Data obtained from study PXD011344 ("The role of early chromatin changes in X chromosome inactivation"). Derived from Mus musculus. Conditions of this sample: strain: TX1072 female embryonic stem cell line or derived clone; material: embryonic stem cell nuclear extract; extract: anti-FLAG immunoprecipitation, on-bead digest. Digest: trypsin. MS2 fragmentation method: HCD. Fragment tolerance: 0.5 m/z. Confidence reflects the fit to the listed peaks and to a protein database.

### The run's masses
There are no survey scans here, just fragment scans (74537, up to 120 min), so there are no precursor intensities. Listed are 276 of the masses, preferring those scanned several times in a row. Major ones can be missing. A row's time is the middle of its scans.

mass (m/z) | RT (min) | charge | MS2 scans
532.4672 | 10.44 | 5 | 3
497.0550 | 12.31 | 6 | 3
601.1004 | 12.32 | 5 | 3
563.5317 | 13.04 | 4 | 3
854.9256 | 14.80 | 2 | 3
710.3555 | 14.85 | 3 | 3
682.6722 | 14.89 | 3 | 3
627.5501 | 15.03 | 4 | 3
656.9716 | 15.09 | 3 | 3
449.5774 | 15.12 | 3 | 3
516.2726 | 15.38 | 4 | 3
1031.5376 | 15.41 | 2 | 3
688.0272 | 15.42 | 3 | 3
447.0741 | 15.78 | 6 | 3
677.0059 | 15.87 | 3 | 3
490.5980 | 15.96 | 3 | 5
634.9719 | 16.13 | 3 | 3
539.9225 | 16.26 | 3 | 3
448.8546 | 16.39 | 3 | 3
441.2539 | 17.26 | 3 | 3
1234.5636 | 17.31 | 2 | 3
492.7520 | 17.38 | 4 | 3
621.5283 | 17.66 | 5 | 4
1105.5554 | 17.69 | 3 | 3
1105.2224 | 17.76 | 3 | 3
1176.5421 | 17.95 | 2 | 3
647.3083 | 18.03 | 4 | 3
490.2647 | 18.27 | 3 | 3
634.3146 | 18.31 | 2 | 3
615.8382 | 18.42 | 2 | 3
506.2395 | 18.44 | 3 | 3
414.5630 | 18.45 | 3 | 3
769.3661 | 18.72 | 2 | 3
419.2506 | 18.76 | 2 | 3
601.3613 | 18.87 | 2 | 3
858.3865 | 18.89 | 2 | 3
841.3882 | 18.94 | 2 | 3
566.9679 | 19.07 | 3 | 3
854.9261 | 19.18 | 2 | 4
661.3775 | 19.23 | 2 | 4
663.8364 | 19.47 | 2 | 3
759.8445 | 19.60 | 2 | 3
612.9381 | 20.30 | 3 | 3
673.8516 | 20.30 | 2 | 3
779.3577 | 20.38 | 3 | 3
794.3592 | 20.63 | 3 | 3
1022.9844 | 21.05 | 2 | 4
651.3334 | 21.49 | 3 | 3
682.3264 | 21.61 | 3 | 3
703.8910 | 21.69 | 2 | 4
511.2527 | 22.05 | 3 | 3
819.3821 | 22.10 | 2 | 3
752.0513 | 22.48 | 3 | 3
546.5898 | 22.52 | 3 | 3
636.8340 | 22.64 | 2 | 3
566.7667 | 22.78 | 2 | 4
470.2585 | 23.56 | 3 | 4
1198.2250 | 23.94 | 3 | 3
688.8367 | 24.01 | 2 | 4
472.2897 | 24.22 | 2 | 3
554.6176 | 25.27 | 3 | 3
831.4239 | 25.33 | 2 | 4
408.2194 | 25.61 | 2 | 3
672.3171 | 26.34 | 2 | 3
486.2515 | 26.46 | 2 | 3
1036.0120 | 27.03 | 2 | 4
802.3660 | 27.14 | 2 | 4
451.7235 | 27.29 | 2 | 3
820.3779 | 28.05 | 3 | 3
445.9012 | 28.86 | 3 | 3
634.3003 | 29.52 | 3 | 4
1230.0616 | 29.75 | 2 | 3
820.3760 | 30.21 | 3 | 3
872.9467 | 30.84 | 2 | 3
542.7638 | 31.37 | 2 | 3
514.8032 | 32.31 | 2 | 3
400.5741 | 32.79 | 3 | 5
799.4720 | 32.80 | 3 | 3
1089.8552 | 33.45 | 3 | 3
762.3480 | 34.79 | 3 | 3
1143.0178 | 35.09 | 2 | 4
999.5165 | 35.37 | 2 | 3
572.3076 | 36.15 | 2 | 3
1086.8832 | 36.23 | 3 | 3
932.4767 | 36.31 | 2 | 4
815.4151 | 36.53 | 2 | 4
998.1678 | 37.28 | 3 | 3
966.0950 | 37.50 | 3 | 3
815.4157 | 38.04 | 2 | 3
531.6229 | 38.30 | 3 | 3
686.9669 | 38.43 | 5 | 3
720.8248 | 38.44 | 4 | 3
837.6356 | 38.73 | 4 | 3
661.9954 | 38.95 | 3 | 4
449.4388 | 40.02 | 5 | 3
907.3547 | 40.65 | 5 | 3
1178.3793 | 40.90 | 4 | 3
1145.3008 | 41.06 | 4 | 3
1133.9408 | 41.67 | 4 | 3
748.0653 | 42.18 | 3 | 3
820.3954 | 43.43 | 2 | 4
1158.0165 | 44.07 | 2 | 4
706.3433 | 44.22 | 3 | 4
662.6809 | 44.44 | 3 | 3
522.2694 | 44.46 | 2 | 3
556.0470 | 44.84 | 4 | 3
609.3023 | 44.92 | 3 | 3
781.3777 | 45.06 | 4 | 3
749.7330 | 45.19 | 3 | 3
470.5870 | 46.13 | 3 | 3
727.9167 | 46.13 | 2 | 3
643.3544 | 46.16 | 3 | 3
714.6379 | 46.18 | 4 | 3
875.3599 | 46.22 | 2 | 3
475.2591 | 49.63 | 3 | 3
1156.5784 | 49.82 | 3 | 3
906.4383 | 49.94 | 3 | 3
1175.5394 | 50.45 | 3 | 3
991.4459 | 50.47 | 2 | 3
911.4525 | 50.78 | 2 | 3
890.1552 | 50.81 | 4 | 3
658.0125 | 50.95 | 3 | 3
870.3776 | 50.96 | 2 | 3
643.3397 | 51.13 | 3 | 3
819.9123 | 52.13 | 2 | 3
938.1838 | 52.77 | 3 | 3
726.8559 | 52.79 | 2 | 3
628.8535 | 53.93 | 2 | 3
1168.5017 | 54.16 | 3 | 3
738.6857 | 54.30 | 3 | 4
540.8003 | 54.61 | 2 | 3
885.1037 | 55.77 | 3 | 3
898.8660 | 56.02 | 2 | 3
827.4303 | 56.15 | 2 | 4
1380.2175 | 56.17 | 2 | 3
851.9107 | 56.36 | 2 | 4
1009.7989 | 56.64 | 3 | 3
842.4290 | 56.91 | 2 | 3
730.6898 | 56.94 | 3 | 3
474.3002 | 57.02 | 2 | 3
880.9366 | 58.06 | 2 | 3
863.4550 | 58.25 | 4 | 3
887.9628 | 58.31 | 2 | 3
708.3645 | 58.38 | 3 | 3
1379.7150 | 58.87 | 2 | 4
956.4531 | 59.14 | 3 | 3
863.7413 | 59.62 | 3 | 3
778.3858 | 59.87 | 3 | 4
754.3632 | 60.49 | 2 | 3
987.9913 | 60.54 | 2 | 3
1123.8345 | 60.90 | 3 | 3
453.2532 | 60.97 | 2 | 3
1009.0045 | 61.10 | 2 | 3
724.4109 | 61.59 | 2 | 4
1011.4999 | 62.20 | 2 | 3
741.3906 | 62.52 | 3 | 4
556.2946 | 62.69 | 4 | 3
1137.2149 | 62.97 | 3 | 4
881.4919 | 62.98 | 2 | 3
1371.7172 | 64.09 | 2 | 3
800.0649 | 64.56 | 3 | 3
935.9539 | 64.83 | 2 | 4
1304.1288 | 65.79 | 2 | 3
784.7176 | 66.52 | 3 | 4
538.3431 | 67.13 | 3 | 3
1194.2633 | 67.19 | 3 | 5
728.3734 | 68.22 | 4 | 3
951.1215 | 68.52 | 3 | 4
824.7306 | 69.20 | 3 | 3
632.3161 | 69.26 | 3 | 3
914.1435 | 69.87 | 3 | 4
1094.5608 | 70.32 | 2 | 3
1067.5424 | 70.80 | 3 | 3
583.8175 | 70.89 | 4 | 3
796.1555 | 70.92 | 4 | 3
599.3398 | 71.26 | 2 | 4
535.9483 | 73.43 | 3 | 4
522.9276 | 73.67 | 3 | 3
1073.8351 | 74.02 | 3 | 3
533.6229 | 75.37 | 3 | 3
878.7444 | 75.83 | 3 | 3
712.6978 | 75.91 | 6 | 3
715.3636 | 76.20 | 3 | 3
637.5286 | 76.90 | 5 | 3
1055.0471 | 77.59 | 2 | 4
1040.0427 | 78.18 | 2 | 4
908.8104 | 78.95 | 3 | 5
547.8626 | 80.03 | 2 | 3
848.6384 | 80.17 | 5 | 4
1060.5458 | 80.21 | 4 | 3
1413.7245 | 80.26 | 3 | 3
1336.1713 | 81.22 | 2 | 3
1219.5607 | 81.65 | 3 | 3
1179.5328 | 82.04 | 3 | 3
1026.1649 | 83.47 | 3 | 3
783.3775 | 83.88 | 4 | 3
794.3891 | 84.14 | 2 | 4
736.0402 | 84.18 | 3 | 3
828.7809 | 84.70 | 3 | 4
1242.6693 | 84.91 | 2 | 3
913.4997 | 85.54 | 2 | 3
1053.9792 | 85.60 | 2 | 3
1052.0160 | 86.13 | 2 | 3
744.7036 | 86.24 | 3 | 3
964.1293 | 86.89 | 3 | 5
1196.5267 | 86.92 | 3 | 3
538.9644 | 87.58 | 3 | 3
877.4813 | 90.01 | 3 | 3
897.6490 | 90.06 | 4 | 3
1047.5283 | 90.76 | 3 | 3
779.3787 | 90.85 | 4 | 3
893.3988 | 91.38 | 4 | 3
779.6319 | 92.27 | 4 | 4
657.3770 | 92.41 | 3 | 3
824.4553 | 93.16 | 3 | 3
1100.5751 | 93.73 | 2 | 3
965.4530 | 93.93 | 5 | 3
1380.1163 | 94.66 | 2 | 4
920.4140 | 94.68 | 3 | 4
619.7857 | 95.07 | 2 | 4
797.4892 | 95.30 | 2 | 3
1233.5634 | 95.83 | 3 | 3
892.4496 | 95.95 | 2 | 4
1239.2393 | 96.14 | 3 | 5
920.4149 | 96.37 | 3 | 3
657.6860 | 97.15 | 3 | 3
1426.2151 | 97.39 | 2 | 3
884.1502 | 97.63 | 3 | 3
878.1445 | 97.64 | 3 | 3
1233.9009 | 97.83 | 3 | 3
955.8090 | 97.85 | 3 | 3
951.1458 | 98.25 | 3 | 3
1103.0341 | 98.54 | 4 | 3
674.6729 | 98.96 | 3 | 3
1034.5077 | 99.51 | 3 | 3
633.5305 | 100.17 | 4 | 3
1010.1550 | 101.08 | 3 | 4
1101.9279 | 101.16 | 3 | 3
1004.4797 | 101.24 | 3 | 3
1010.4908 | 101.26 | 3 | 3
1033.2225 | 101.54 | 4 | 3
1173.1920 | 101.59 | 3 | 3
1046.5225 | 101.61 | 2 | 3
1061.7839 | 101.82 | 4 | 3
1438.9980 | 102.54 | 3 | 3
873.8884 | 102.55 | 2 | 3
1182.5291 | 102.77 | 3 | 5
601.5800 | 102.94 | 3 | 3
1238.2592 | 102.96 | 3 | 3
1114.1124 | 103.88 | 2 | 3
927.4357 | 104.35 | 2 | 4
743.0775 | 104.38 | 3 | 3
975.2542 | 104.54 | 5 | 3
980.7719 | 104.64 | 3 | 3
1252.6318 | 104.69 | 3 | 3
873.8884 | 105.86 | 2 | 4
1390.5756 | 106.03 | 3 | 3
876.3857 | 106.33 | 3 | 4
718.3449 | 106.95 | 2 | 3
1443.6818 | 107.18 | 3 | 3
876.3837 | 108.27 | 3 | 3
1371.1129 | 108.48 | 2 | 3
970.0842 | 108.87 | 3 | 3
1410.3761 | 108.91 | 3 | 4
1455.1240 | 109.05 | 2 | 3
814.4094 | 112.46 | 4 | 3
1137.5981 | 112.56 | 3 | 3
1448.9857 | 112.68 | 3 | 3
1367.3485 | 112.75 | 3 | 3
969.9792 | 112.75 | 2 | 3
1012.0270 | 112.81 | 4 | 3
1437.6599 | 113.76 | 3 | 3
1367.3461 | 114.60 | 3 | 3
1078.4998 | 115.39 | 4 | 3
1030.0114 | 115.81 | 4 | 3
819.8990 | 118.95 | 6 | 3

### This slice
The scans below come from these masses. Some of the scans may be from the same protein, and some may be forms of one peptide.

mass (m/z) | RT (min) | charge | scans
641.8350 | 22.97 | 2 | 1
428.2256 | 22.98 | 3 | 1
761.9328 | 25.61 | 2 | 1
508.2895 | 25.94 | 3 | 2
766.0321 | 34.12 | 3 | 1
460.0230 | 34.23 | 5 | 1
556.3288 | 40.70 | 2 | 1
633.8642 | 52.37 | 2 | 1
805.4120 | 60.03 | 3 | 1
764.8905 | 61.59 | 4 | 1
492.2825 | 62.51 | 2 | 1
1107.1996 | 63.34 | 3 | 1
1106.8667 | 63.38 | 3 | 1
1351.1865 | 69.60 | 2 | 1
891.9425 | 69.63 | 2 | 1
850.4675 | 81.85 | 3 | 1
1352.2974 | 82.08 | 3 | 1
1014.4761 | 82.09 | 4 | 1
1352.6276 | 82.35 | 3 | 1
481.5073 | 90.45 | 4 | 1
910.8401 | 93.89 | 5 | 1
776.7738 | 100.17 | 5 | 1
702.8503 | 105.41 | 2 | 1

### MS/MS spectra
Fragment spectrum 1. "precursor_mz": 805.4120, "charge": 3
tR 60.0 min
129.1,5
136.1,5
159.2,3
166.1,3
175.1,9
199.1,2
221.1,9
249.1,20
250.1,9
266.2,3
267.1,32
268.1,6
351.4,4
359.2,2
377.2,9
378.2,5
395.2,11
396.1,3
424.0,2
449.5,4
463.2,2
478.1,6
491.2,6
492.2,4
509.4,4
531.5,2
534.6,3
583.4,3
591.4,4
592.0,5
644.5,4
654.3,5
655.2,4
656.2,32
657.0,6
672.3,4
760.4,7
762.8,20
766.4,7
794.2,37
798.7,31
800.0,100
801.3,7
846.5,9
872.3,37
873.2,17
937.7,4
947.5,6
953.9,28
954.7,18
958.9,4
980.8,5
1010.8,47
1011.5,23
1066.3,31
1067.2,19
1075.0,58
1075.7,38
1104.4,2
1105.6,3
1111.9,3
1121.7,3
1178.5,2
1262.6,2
What each peak is: 175.1 y1, 531.5 y4, 266.2 y4^2, 449.5 y8^2, 534.6 y10^2, 591.4 y11^2, 656.2 y12^2, 798.7 y15^2, 872.3 y16^2, 953.9 y17^2, 1010.8 y18^2, 1075.0 y19^2, 762.8 y20^3, 267.1 b2, 395.2 b3, 509.4 b4, 672.3 b5, 1104.4 b9, 249.1 b2-18, 377.2 b3-18, 491.2 b4-18, 654.3 b5-18, 801.3 b6-18, 136.1 immonium Y, 396.1 b3 iso1
Assignment: EHQNYFGIDENLGPVAVSIRR [confident, 99%]
Source protein: Signal-induced proliferation-associated 1-like protein 2 (Sipa1l2, Q80TE4)

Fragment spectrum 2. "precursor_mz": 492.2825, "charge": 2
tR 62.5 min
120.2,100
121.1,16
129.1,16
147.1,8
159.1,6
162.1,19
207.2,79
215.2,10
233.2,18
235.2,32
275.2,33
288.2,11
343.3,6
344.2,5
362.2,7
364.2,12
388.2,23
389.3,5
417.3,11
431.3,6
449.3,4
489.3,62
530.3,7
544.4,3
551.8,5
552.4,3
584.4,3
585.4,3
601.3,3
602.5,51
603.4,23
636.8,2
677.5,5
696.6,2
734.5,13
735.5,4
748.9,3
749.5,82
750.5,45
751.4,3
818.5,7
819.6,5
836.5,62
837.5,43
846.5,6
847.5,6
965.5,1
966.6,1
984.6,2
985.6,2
What each peak is: 147.1 y1, 275.2 y3, 388.2 y4, 489.3 y5, 602.5 y6, 749.5 y7, 836.5 y8, 235.2 b2, 129.1 y1-18, 584.4 y6-18, 585.4 y6-17, 818.5 y8-18, 364.2 b3-18, 207.2 a2, 389.3 y4 iso1, 603.4 y6 iso1, 750.5 y7 iso1
Assignment: FSFITLGAK [confident, 99%]
Source protein: Signal-induced proliferation-associated 1-like protein 2 (Sipa1l2, Q80TE4)

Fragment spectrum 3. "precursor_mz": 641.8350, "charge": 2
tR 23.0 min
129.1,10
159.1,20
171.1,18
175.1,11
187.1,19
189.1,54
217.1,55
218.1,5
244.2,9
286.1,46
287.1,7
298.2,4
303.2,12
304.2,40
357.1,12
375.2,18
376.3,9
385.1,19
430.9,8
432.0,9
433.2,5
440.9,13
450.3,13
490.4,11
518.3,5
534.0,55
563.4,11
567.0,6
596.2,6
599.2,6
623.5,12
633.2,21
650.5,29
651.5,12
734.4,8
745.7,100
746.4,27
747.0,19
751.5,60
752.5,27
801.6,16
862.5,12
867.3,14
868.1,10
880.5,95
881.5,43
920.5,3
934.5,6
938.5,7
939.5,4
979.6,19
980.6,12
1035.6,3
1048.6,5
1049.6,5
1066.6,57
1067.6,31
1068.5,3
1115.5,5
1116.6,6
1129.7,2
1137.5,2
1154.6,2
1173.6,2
What each peak is: 303.2 y2, 450.3 y3, 563.4 y4, 650.5 y5, 751.5 y6, 880.5 y7, 440.9 y7^2, 979.6 y8, 490.4 y8^2, 1066.6 y9, 534.0 y9^2, 217.1 b2, 304.2 b3, 129.1 y1-18, 734.4 y6-17, 862.5 y7-18, 1048.6 y9-18, 1049.6 y9-17, 286.1 b3-18, 385.1 b4-18, 189.1 a2, 375.2 a4, 651.5 y5 iso1, 752.5 y6 iso1, 881.5 y7 iso1, 980.6 y8 iso1, 1067.6 y9 iso1
Assignment: SESVETSLFRK [confident, 99%]
Source protein: Signal-induced proliferation-associated 1-like protein 2 (Sipa1l2, Q80TE4)

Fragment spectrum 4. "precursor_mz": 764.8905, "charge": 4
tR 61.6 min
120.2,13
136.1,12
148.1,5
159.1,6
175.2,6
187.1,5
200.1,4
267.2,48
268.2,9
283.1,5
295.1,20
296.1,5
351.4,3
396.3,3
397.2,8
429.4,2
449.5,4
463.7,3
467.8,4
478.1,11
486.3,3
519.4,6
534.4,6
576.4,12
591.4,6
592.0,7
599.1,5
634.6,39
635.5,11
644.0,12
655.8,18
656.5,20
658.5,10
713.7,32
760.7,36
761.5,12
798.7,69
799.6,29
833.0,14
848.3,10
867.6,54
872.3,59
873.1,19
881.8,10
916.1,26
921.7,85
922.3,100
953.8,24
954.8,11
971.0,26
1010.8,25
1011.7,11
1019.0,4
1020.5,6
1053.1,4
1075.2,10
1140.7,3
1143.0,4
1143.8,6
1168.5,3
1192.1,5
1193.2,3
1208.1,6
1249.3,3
Compared with scan 1, the neutral mass is about 642.32 Da heavier. Recurring here: scan 1's y8^2, y10^2, y11^2, y12^2, y15^2, y16^2, y17^2 and y18^2.
What each peak is: 175.2 y1, 351.4 y6^2, 449.5 y8^2, 478.1 y9^2, 534.4 y10^2, 591.4 y11^2, 655.8 y12^2, 713.7 y13^2, 798.7 y15^2, 872.3 y16^2, 953.8 y17^2, 1010.8 y18^2, 1143.0 y20^2, 848.3 y22^3, 867.6 y23^3, 921.7 y24^3, 295.1 b2, 519.4 b8^2, 576.4 b9^2, 1020.5 b8-17, 267.2 a2, 760.7 prec-18^4, 120.2 immonium F, 136.1 immonium Y
Assignment: FFYGKEHQNYFGIDENLGPVAVSIRR [confident, 99%]
Source protein: Signal-induced proliferation-associated 1-like protein 2 (Sipa1l2, Q80TE4)

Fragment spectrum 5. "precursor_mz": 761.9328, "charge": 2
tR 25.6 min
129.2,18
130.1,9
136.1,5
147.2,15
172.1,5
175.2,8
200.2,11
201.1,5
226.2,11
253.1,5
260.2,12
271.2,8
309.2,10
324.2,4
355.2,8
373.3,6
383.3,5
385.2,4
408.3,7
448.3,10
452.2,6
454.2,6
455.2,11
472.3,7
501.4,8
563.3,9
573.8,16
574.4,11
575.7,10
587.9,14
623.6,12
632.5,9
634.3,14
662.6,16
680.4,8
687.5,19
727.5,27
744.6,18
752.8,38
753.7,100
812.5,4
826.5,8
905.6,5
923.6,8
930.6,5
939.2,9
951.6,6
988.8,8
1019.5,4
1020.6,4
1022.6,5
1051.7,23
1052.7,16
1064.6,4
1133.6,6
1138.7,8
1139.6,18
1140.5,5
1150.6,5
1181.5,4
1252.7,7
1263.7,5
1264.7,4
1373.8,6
What each peak is: 147.2 y1, 260.2 y2, 373.3 y3, 501.4 y4, 727.5 y6, 826.5 y7, 1051.7 y9, 1138.7 y10, 1252.7 y11, 662.6 y12^2, 200.2 b2, 271.2 b3, 385.2 b4, 472.3 b5, 1022.6 b10, 1150.6 b11, 1263.7 b12, 632.5 b12^2, 129.2 y1-18, 253.1 b3-18, 454.2 b5-18, 455.2 b5-17, 680.4 b7-17, 1133.6 b11-17, 172.1 a2, 752.8 prec-18^2, 1052.7 y9 iso1, 1264.7 b12 iso1
Assignment: QAANSPKVPEQLLK [confident, 98%]
Source protein: Signal-induced proliferation-associated 1-like protein 2 (Sipa1l2, Q80TE4)

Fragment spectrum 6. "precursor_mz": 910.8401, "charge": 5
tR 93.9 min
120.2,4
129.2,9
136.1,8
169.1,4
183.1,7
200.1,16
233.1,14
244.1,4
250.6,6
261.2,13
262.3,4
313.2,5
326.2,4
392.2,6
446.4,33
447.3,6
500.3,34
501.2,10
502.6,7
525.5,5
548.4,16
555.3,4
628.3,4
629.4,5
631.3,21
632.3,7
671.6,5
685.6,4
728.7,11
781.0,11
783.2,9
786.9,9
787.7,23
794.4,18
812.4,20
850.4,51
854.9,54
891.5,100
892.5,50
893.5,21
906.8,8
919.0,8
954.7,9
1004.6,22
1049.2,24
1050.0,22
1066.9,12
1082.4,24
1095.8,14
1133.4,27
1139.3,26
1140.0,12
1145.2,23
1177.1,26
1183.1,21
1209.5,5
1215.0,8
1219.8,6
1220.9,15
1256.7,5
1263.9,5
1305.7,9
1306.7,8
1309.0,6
What each peak is: 500.3 y4, 631.3 y5, 794.4 y6, 891.5 y7, 446.4 y7^2, 1004.6 y8, 1305.7 y11, 200.1 b2, 313.2 b3, 1145.2 b30^3, 1183.1 b31^3, 1220.9 b32^3, 183.1 b2-17, 120.2 immonium F, 136.1 immonium Y, 501.2 y4 iso1, 632.3 y5 iso1, 892.5 y7 iso1, 1306.7 y11 iso1
Assignment: AQLDN(deam)KTDSTGTHSLYTTYKDFELMFHVSTLLPYMPNNR [tentative, 40%]; or AQLDNKTDSTGTHSLYTTYKDFELMFHVSTLLPYMPNNR selected as M+1 [doubtful, 30%]
Either deamidation, or the instrument picked a heavier isotope.
Source protein: Signal-induced proliferation-associated 1-like protein 2 (Sipa1l2, Q80TE4), if the peptide is right

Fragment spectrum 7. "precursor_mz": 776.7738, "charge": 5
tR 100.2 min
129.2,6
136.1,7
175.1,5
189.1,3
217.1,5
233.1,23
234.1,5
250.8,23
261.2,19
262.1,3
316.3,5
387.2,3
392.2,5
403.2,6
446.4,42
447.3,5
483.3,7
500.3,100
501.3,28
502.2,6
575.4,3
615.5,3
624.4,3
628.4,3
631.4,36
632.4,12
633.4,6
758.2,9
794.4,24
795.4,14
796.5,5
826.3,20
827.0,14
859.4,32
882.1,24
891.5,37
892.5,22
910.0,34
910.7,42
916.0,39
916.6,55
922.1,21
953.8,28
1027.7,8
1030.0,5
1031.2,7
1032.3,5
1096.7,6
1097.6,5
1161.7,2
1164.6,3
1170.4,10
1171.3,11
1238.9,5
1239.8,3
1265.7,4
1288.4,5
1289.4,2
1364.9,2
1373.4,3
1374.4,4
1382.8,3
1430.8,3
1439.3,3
What each peak is: 175.1 y1, 403.2 y3, 500.3 y4, 250.8 y4^2, 631.4 y5, 316.3 y5^2, 794.4 y6, 891.5 y7, 446.4 y7^2, 217.1 b2, 1164.6 b11, 1265.7 b12, 910.0 b16^2, 1031.2 b18^2, 1170.4 b20^2, 1238.9 b21^2, 826.3 b21^3, 1288.4 b22^2, 859.4 b22^3, 922.1 b24^3, 483.3 y4-17, 387.2 b4-18, 189.1 a2, 136.1 immonium Y, 501.3 y4 iso1, 632.4 y5 iso1, 795.4 y6 iso1, 892.5 y7 iso1
Assignment: TDSTGTHSLYTTYKDFELMFHVSTLLPYMPNNR [confident, 99%]
Source protein: Signal-induced proliferation-associated 1-like protein 2 (Sipa1l2, Q80TE4)

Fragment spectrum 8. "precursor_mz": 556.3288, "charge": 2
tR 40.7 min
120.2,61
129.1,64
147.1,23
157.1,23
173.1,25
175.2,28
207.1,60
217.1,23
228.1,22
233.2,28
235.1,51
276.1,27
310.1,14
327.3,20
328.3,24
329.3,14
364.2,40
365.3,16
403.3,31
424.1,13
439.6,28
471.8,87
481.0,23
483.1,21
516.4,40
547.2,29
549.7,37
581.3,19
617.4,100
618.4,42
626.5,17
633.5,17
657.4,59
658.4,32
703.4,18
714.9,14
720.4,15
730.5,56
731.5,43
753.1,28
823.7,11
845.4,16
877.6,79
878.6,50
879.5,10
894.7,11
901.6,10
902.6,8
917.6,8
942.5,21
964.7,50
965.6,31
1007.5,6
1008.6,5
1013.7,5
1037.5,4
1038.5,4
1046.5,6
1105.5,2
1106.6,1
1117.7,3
Compared with scan 2, this peptide measures about 128.09 Da heavier. Recurring here: scan 2's b2 and y1. Moved by the same mass: scan 2's y3 to 403.3 (y4 here), y4 to 516.4 (y5 here), y5 to 617.4 (y6 here), y6 to 730.5 (y7 here), y7 to 877.6 (y8 here).
What each peak is: 147.1 y1, 403.3 y4, 516.4 y5, 617.4 y6, 730.5 y7, 877.6 y8, 439.6 y8^2, 964.7 y9, 483.1 y9^2, 235.1 b2, 129.1 y1-18, 328.3 y3-18, 217.1 b2-18, 364.2 b3-18, 207.1 a2, 547.2 prec-18^2, 618.4 y6 iso1, 878.6 y8 iso1
Assignment: FSFITLGAKK [confident, 99%]
Source protein: Signal-induced proliferation-associated 1-like protein 2 (Sipa1l2, Q80TE4)

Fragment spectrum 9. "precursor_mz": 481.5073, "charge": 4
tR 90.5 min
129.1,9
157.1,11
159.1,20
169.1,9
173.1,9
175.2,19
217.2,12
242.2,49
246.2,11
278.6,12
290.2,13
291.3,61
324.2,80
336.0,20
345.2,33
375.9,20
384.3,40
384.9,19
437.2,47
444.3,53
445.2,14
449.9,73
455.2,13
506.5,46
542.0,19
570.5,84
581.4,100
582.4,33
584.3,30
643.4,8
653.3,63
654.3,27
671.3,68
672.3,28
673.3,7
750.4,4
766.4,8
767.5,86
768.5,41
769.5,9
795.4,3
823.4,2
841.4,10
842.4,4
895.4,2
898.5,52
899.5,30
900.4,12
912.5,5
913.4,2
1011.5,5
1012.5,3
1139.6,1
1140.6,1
What each peak is: 175.2 y1, 246.2 y2, 345.2 y3, 173.1 y3^2, 444.3 y4, 581.4 y5, 291.3 y5^2, 767.5 y6, 384.3 y6^2, 898.5 y7, 449.9 y7^2, 1011.5 y8, 506.5 y8^2, 542.0 y9^2, 1139.6 y10, 570.5 y10^2, 324.2 b3, 437.2 b4, 584.3 b5, 671.3 b6, 841.4 b8, 912.5 b9, 157.1 y1-18, 750.4 y6-17, 169.1 b2-18, 653.3 b6-18, 766.4 b7-18, 823.4 b8-18, 643.4 a6, 159.1 immonium W, 445.2 y4 iso1, 582.4 y5 iso1, 654.3 b6-18 iso1, 672.3 b6 iso1, 768.5 y6 iso1, 842.4 b8 iso1, 899.5 y7 iso1, 913.4 b9 iso1, 1012.5 y8 iso1
Assignment: DAHLFSIGAIMWHVVAR [confident, 99%]
Source protein: Signal-induced proliferation-associated 1-like protein 2 (Sipa1l2, Q80TE4)

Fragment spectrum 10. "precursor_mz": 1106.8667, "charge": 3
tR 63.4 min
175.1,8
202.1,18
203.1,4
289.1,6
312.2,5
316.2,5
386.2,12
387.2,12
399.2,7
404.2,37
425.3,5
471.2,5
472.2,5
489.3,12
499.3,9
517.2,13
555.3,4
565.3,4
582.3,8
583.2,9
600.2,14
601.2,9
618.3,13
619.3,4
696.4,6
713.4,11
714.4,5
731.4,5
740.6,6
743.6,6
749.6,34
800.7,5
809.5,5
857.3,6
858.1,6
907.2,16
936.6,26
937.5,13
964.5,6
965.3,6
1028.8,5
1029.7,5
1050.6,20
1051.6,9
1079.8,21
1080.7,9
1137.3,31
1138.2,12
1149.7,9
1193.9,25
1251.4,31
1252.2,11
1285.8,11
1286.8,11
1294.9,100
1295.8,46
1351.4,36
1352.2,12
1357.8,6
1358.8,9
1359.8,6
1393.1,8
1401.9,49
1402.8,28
What each peak is: 175.1 y1, 312.2 y2, 425.3 y3, 936.6 y9, 1050.6 y10, 1149.7 y11, 1357.8 y13, 743.6 y14^2, 907.2 y17^2, 964.5 y18^2, 1079.8 y20^2, 1137.3 y21^2, 1193.9 y22^2, 1251.4 y23^2, 1294.9 y24^2, 1351.4 y25^2, 1401.9 y26^2, 202.1 b2, 289.1 b3, 404.2 b4, 517.2 b5, 618.3 b6, 731.4 b7, 696.4 b13^2, 1285.8 y24-18^2, 386.2 b4-18, 499.3 b5-18, 600.2 b6-18, 713.4 b7-18, 489.3 a5, 619.3 b6 iso1, 937.5 y9 iso1, 1051.6 y10 iso1
Assignment: SNSDITISDIDTEDVLDQHAVNPNTGAALHR [confident, 99%]
Source protein: Signal-induced proliferation-associated 1-like protein 2 (Sipa1l2, Q80TE4)

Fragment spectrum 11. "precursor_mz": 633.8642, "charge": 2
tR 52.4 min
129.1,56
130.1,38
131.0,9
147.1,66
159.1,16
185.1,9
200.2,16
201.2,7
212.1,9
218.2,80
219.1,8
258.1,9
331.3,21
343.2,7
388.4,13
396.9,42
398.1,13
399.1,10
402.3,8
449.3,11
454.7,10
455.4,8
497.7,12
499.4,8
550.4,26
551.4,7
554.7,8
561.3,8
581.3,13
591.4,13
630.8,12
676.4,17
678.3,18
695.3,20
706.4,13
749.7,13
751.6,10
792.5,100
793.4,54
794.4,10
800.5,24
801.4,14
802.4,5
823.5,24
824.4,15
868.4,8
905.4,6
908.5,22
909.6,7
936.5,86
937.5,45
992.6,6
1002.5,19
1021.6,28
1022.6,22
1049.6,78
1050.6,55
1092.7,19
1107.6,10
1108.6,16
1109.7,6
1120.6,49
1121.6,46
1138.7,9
What each peak is: 147.1 y1, 218.2 y2, 331.3 y3, 591.4 y5, 706.4 y6, 1108.6 y9, 159.1 b2, 258.1 b3, 561.3 b5, 676.4 b6, 823.5 b7, 936.5 b8, 1049.6 b9, 1120.6 b10, 129.1 y1-18, 200.2 y2-18, 992.6 y8-17, 908.5 a8, 1021.6 a9, 1092.7 a10, 824.4 b7 iso1, 937.5 b8 iso1, 1050.6 b9 iso1, 1109.7 y9 iso1
Assignment: SAVFRDFLLAK [confident, 99%]
Source protein: Signal-induced proliferation-associated 1-like protein 2 (Sipa1l2, Q80TE4)

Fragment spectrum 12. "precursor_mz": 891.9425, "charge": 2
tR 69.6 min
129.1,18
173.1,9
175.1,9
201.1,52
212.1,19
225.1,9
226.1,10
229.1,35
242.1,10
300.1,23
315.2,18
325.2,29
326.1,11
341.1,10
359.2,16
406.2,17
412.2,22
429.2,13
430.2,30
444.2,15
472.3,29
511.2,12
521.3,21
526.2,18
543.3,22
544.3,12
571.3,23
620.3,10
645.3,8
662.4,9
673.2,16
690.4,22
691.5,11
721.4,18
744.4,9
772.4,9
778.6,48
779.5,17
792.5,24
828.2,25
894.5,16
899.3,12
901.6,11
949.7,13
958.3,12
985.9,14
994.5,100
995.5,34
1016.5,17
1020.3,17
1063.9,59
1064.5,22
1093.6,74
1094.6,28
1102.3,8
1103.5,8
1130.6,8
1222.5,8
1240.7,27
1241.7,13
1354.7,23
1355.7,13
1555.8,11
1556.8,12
What each peak is: 406.2 y4, 521.3 y5, 620.3 y6, 721.4 y7, 792.5 y8, 994.5 y10, 1093.6 y11, 1240.7 y12, 1354.7 y13, 229.1 b2, 300.1 b3, 429.2 b4, 543.3 b5, 690.4 b6, 129.1 y1-18, 526.2 b5-17, 673.2 b6-17, 772.4 b7-17, 201.1 a2, 662.4 a6, 691.5 b6 iso1, 995.5 y10 iso1, 1094.6 y11 iso1, 1241.7 y12 iso1, 1355.7 y13 iso1
Assignment: DLAENFVTTATVDTSAK [confident, 99%]
Source protein: Signal-induced proliferation-associated 1-like protein 2 (Sipa1l2, Q80TE4)

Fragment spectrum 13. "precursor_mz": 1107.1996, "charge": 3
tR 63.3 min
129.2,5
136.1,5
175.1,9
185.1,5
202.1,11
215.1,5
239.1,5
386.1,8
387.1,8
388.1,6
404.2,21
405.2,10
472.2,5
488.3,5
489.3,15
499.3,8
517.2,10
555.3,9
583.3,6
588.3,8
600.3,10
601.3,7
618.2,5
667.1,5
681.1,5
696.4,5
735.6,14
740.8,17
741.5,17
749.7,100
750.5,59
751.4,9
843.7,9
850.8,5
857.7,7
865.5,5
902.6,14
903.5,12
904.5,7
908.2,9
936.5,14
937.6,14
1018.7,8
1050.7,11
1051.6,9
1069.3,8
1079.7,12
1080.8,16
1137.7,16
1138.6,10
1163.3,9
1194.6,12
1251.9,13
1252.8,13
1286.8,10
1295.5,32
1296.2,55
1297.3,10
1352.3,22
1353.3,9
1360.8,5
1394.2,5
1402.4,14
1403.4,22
What each peak is: 175.1 y1, 936.5 y9, 1050.7 y10, 1079.7 y20^2, 202.1 b2, 404.2 b4, 517.2 b5, 618.2 b6, 696.4 b13^2, 185.1 b2-17, 386.1 b4-18, 387.1 b4-17, 499.3 b5-18, 600.3 b6-18, 1403.4 b27-18^2, 489.3 a5, 1051.6 y10 iso1
Assignment: SNSDITISDIDTEDVLDQHAVNPNTGAALHR selected as M+1 [doubtful, 30%]; or SNSDITISDIDTEDVLDQ(deam)HAVNPNTGAALHR [doubtful, 20%]; or SNSDITISDIDTEDVLDQHAVN(deam)PNTGAALHR [doubtful, 20%]; or SNSDITISDIDTEDVLDQHAVNPN(deam)TGAALHR [doubtful, 10%]
Source protein: Signal-induced proliferation-associated 1-like protein 2 (Sipa1l2, Q80TE4), if the peptide is right

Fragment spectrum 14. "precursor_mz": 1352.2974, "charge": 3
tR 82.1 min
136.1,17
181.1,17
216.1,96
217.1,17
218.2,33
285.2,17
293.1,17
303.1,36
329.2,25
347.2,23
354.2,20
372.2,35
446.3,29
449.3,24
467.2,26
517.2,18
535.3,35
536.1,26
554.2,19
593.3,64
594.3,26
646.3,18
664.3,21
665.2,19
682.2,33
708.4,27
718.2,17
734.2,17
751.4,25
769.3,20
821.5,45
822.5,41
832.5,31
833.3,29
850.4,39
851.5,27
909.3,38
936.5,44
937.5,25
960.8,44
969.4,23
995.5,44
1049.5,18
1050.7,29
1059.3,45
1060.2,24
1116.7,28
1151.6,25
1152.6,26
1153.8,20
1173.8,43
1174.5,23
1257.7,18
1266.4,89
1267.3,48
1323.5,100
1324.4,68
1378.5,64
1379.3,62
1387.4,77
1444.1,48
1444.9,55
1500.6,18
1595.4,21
What each peak is: 218.2 y2, 347.2 y3, 446.3 y4, 593.3 y5, 708.4 y6, 821.5 y7, 936.5 y8, 1049.5 y9, 1059.3 y18^2, 1116.7 y19^2, 1173.8 y20^2, 1266.4 y22^2, 1387.4 y24^2, 1444.1 y25^2, 1500.6 y26^2, 216.1 b2, 303.1 b3, 682.2 b6, 769.3 b7, 969.4 b9, 329.2 y3-18, 285.2 b3-18, 372.2 b4-18, 535.3 b5-18, 664.3 b6-18, 751.4 b7-18, 1151.6 b11-18, 1323.5 y23^2 or y35^3, 136.1 immonium Y, 594.3 y5 iso1, 937.5 y8 iso1
Assignment: SQSSYESVTSIIQNGQNDQGDRQPEEQLDLDFVEAK [confident, 99%]
Source protein: Signal-induced proliferation-associated 1-like protein 2 (Sipa1l2, Q80TE4)

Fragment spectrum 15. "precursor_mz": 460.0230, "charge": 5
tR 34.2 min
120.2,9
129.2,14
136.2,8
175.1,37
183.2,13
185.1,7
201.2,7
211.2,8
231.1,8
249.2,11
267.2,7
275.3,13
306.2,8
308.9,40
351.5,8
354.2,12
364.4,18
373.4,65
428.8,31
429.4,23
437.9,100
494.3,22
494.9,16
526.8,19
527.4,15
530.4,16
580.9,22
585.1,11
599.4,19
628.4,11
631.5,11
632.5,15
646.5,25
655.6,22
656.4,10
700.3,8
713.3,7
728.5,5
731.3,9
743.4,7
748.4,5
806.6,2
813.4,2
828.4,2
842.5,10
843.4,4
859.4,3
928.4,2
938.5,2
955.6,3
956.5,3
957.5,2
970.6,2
What each peak is: 175.1 y1, 308.9 y5^2, 373.4 y6^2, 437.9 y7^2, 494.3 y8^2, 354.2 b3, 731.3 b6, 859.4 b7, 655.6 b11^2, 728.5 y6-17, 970.6 y8-17, 713.3 b6-18, 842.5 b7-17, 120.2 immonium F, 843.4 b7-17 iso1
Assignment: SEHETFKFTSDLEEGRLDR [confident, 99%]
Source protein: Signal-induced proliferation-associated 1-like protein 2 (Sipa1l2, Q80TE4)

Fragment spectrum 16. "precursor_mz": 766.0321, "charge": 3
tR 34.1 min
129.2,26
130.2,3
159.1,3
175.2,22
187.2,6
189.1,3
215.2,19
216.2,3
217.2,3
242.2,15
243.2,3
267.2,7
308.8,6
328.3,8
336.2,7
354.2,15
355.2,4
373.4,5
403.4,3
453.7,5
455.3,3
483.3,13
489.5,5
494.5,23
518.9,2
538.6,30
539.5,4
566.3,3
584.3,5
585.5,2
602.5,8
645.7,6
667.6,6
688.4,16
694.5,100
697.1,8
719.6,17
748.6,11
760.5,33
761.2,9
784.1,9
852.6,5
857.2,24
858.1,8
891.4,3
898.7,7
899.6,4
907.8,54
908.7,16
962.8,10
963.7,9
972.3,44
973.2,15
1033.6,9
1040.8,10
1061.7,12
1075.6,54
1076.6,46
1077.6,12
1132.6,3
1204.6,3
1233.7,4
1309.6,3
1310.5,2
Same neutral mass as scan 15, in a different charge state and at about the same time. Shared peaks include that scan's b3, y1, y5^2, y6^2 and y8^2.
What each peak is: 175.2 y1, 403.4 y3, 308.8 y5^2, 373.4 y6^2, 494.5 y8^2, 719.6 y12^2, 857.2 y14^2, 907.8 y15^2, 972.3 y16^2, 1040.8 y17^2, 694.5 y17^3, 217.2 b2, 354.2 b3, 483.3 b4, 242.2 b4^2, 584.3 b5, 1309.6 b11, 1061.7 b18^2, 336.2 b3-18, 566.3 b5-18, 189.1 a2, 455.3 a4, 688.4 y17-18^3 or y17-17^3, 760.5 prec-18^3, 355.2 b3 iso1, 585.5 b5 iso1, 1310.5 b11 iso1
Assignment: SEHETFKFTSDLEEGRLDR [confident, 99%]
Source protein: Signal-induced proliferation-associated 1-like protein 2 (Sipa1l2, Q80TE4)

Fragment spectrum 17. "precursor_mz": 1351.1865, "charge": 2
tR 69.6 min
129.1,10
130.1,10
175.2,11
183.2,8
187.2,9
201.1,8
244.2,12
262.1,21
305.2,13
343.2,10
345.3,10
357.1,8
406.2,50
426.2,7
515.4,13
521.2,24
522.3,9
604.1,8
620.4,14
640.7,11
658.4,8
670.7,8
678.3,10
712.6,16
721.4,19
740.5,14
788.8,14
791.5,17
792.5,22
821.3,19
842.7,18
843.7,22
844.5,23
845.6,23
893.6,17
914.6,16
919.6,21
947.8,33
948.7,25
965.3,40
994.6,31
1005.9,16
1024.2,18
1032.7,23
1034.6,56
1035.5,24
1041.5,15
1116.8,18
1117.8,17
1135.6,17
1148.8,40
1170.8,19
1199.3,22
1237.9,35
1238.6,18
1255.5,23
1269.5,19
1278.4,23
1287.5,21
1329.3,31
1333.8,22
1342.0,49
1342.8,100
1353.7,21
Relative to scan 12, this peptide measures about 918.49 Da heavier. Recurring here: scan 12's y4, y5, y6, y7, y8 and y10.
What each peak is: 305.2 y3, 406.2 y4, 521.2 y5, 620.4 y6, 721.4 y7, 792.5 y8, 893.6 y9, 994.6 y10, 515.4 b4, 678.3 b5, 791.5 b6, 919.6 b7, 1034.6 b8, 1041.5 b18^2, 1148.8 b20^2, 1199.3 b21^2, 1278.4 b23^2, 129.1 y1-18, 201.1 y2-17, 1342.0 prec-18^2, 522.3 y5 iso1, 1035.5 b8 iso1
Assignment: TRQEYLKDLAENFVTTATVDTSAK [confident, 99%]
Source protein: Signal-induced proliferation-associated 1-like protein 2 (Sipa1l2, Q80TE4)

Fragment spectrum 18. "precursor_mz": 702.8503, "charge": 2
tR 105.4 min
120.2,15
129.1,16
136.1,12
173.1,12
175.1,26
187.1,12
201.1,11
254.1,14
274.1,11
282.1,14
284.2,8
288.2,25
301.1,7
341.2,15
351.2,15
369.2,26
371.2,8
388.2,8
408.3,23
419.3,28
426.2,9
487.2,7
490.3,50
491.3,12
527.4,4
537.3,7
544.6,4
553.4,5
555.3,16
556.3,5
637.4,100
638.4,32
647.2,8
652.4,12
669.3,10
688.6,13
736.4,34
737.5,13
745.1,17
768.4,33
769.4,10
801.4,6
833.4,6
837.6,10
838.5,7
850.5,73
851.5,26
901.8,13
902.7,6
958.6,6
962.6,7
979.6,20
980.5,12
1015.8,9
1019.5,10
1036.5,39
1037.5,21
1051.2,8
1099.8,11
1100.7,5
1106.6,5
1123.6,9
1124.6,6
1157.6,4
What each peak is: 175.1 y1, 288.2 y2, 419.3 y3, 490.3 y4, 637.4 y5, 736.4 y6, 850.5 y7, 979.6 y8, 1036.5 y9, 1123.6 y10, 647.2 y12^2, 282.1 b3, 369.2 b4, 426.2 b5, 555.3 b6, 669.3 b7, 768.4 b8, 833.4 y7-17, 962.6 y8-17, 1019.5 y9-17, 1106.6 y10-17, 553.4 y10-18^2, 351.2 b4-18, 408.3 b5-18, 537.3 b6-18, 254.1 a3, 341.2 a4, 527.4 a6, 120.2 immonium F, 491.3 y4 iso1, 556.3 b6 iso1, 638.4 y5 iso1, 737.5 y6 iso1, 769.4 b8 iso1, 851.5 y7 iso1, 980.5 y8 iso1, 1037.5 y9 iso1, 1124.6 y10 iso1
Assignment: (pyro)-QGLSGENVFAMLR [confident, 99%]
Source protein: Signal-induced proliferation-associated 1-like protein 2 (Sipa1l2, Q80TE4)

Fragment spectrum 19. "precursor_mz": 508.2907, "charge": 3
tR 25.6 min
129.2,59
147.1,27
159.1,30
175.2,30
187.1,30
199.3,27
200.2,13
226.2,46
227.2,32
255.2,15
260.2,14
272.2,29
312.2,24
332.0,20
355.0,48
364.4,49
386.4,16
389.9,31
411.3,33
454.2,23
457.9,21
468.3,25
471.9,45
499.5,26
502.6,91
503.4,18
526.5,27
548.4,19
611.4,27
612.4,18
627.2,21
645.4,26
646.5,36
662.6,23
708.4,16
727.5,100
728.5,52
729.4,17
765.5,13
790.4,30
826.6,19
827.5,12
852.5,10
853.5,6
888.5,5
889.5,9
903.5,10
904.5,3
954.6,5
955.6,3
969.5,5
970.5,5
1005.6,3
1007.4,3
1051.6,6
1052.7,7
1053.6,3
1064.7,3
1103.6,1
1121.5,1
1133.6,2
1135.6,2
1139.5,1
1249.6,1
The same neutral mass as scan 5, in a different charge state and at about the same time. Shared peaks include scan 5's y1, y2, y6, y7, y9 and y12^2.
What each peak is: 147.1 y1, 260.2 y2, 187.1 y3^2, 727.5 y6, 364.4 y6^2, 826.6 y7, 954.6 y8, 1051.6 y9, 526.5 y9^2, 627.2 y11^2, 662.6 y12^2, 129.2 y1-18, 454.2 b5-18, 389.9 b8-18^2, 1005.6 b10-17, 502.6 prec-18^3, 728.5 y6 iso1, 827.5 y7 iso1, 955.6 y8 iso1
Assignment: QAANSPKVPEQLLK [confident, 98%]
Source protein: Signal-induced proliferation-associated 1-like protein 2 (Sipa1l2, Q80TE4)

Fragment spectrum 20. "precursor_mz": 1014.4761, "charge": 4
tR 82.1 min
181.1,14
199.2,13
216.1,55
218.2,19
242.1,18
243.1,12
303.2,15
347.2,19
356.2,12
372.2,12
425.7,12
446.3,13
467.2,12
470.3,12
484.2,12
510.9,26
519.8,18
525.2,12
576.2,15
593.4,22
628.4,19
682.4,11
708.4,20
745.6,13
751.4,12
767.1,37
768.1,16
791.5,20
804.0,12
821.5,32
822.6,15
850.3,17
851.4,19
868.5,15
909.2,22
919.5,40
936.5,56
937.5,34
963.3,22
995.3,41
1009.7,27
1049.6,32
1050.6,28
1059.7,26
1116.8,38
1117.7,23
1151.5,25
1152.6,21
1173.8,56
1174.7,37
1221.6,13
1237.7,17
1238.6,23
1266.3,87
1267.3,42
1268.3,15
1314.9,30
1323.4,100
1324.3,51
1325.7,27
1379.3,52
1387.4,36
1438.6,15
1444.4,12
The same neutral mass as scan 14, in a different charge state and at about the same time. Shared peaks include that scan's y6, y7, y8, y9, y19^2, y20^2, y22^2 and y24^2.
What each peak is: 218.2 y2, 347.2 y3, 446.3 y4, 593.4 y5, 708.4 y6, 821.5 y7, 936.5 y8, 1049.6 y9, 767.1 y13^2, 909.2 y15^2, 995.3 y17^2, 1116.8 y19^2, 1173.8 y20^2, 1237.7 y21^2, 1266.3 y22^2, 1323.4 y23^2, 1387.4 y24^2, 216.1 b2, 303.2 b3, 682.4 b6, 868.5 b8, 199.2 b2-17, 372.2 b4-18, 751.4 b7-18, 851.4 b8-17, 1151.5 b11-18, 525.2 a5 or y9^2, 822.6 y7 iso1, 937.5 y8 iso1, 1152.6 b11-18 iso1
Assignment: SQSSYESVTSIIQNGQNDQGDRQPEEQLDLDFVEAK [confident, 99%]
Source protein: Signal-induced proliferation-associated 1-like protein 2 (Sipa1l2, Q80TE4)

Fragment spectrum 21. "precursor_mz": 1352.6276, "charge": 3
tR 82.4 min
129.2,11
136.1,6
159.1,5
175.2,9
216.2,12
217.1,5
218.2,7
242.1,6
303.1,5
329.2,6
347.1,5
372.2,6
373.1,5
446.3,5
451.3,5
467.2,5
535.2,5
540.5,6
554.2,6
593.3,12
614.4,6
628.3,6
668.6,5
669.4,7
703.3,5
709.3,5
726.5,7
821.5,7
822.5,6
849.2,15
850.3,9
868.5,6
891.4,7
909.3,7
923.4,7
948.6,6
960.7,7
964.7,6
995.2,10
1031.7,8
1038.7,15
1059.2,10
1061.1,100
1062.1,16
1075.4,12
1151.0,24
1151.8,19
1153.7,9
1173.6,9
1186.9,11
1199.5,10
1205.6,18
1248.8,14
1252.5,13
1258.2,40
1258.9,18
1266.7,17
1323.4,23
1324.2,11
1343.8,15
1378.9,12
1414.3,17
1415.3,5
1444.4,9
What each peak is: 218.2 y2, 347.1 y3, 446.3 y4, 593.3 y5, 821.5 y7, 1059.2 y18^2, 1173.6 y20^2, 1266.7 y22^2, 1323.4 y23^2, 1444.4 y25^2, 216.2 b2, 303.1 b3, 868.5 b8, 129.2 y1-18, 329.2 y3-18, 1378.9 y24-18^2, 372.2 b4-18, 535.2 b5-18, 995.2 y17^2 or y26-18^3, 136.1 immonium Y
Assignment: SQSSYESVTSIIQNGQ(deam)NDQGDRQPEEQLDLDFVEAK [doubtful, 25%]; or SQSSYESVTSIIQN(deam)GQNDQGDRQPEEQLDLDFVEAK [doubtful, 15%]; or SQSSYESVTSIIQNGQN(deam)DQGDRQPEEQLDLDFVEAK [doubtful, 10%]; or SQSSYESVTSIIQNGQNDQ(deam)GDRQPEEQLDLDFVEAK [doubtful, 10%]
The site of the modification is ambiguous.
Source protein: Signal-induced proliferation-associated 1-like protein 2 (Sipa1l2, Q80TE4), if the peptide is right

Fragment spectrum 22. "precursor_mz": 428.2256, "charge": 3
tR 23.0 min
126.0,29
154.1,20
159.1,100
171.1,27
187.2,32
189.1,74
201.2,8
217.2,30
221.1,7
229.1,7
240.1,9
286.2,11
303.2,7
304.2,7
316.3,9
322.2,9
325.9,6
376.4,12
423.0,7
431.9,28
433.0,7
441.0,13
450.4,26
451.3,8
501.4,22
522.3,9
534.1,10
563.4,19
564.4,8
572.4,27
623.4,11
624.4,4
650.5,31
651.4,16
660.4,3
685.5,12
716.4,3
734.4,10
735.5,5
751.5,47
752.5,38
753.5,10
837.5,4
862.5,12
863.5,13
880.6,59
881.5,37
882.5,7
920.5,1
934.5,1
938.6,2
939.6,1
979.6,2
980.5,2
Same neutral mass as scan 3, in a different charge state and at about the same time. Recurring here: scan 3's y3, y4, y5, y6, y7, y7^2, y8 and y9^2.
What each peak is: 303.2 y2, 450.4 y3, 563.4 y4, 650.5 y5, 325.9 y5^2, 751.5 y6, 376.4 y6^2, 880.6 y7, 441.0 y7^2, 979.6 y8, 534.1 y9^2, 217.2 b2, 304.2 b3, 980.5 b9, 431.9 y7-18^2, 286.2 b3-18, 189.1 a2, 451.3 y3 iso1, 564.4 y4 iso1, 651.4 y5 iso1, 881.5 y7 iso1
Assignment: SESVETSLFRK [confident, 99%]
Source protein: Signal-induced proliferation-associated 1-like protein 2 (Sipa1l2, Q80TE4)

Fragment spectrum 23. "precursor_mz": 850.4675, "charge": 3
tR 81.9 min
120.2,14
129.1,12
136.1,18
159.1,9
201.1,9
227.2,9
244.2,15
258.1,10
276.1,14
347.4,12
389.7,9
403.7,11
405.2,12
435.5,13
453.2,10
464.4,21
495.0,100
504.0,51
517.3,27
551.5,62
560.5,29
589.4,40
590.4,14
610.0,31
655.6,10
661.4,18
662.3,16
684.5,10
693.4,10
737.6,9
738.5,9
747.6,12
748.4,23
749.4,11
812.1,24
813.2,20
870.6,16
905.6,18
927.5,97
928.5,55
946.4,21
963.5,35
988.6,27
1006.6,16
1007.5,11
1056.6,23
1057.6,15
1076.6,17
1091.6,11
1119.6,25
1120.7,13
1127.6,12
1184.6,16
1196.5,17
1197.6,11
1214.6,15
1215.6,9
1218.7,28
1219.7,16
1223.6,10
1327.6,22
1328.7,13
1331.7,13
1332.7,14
What each peak is: 244.2 y2, 589.4 y5, 927.5 y9, 1056.6 y10, 1184.6 y11, 1331.7 y12, 693.4 b6, 347.4 b6^2, 905.6 b8, 1006.6 b9, 504.0 b9^2, 1119.6 b10, 560.5 b10^2, 1218.7 b11, 610.0 b11^2, 747.6 b13^2, 812.1 b14^2, 227.2 y2-17, 276.1 b2-18, 988.6 b9-18, 495.0 b9-18^2, 551.5 b10-18^2, 738.5 b13-18^2, 129.1 a1 or y1-18, 464.4 b4 or y9^2, 120.2 immonium F, 590.4 y5 iso1, 928.5 y9 iso1, 1007.5 b9 iso1, 1057.6 y10 iso1, 1120.7 b10 iso1, 1219.7 b11 iso1, 1332.7 y12 iso1
Assignment: RHIGNDIVTIVFQEPGALPFTPK [confident, 99%]
Source protein: Signal-induced proliferation-associated 1-like protein 2 (Sipa1l2, Q80TE4)

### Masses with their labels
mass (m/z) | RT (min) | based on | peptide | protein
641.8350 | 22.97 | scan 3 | SESVETSLFRK | Sipa1l2
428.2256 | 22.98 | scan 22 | SESVETSLFRK | Sipa1l2
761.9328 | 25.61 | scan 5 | QAANSPKVPEQLLK | Sipa1l2
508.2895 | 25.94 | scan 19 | QAANSPKVPEQLLK | Sipa1l2
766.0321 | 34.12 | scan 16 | SEHETFKFTSDLEEGRLDR | Sipa1l2
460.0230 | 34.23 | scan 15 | SEHETFKFTSDLEEGRLDR | Sipa1l2
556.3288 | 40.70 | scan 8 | FSFITLGAKK | Sipa1l2
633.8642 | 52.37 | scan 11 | SAVFRDFLLAK | Sipa1l2
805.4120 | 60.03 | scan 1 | EHQNYFGIDENLGPVAVSIRR | Sipa1l2
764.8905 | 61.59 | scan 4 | FFYGKEHQNYFGIDENLGPVAVSIRR | Sipa1l2
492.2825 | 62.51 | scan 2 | FSFITLGAK | Sipa1l2
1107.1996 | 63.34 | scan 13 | SNSDITISDIDTEDVLDQHAVNPNTGAALHR selected as M+1 (only a guess) | Sipa1l2, if the peptide is right
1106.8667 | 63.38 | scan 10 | SNSDITISDIDTEDVLDQHAVNPNTGAALHR | Sipa1l2
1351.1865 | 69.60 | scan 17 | TRQEYLKDLAENFVTTATVDTSAK | Sipa1l2
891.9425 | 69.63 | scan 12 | DLAENFVTTATVDTSAK | Sipa1l2
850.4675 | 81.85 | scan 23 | RHIGNDIVTIVFQEPGALPFTPK | Sipa1l2
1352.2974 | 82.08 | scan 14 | SQSSYESVTSIIQNGQNDQGDRQPEEQLDLDFVEAK | Sipa1l2
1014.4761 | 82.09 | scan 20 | SQSSYESVTSIIQNGQNDQGDRQPEEQLDLDFVEAK | Sipa1l2
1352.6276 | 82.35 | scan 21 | SQSSYESVTSIIQNGQ(deam)NDQGDRQPEEQLDLDFVEAK (only a guess) | Sipa1l2, if the peptide is right
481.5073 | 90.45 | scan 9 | DAHLFSIGAIMWHVVAR | Sipa1l2
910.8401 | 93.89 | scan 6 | AQLDN(deam)KTDSTGTHSLYTTYKDFELMFHVSTLLPYMPNNR (only a guess) | Sipa1l2, if the peptide is right
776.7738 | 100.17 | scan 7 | TDSTGTHSLYTTYKDFELMFHVSTLLPYMPNNR | Sipa1l2
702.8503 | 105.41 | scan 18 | (pyro)-QGLSGENVFAMLR | Sipa1l2

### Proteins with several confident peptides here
- Scans 1, 2, 3, 4, 5, 7, 8, 9, 10, 11, 12, 14, 15, 16, 17, 18, 19, 20, 22 and 23: 16 peptides of Signal-induced proliferation-associated 1-like protein 2 (Sipa1l2, Q80TE4). These scans cover residues 104-139, 161-191, 202-214, 285-295, 301-319, 491-516, 585-598, 662-694, 701-723, 774-784, 805-838 and 847-863 of its 1722 residues. Scans 6, 13 and 21 may belong here too.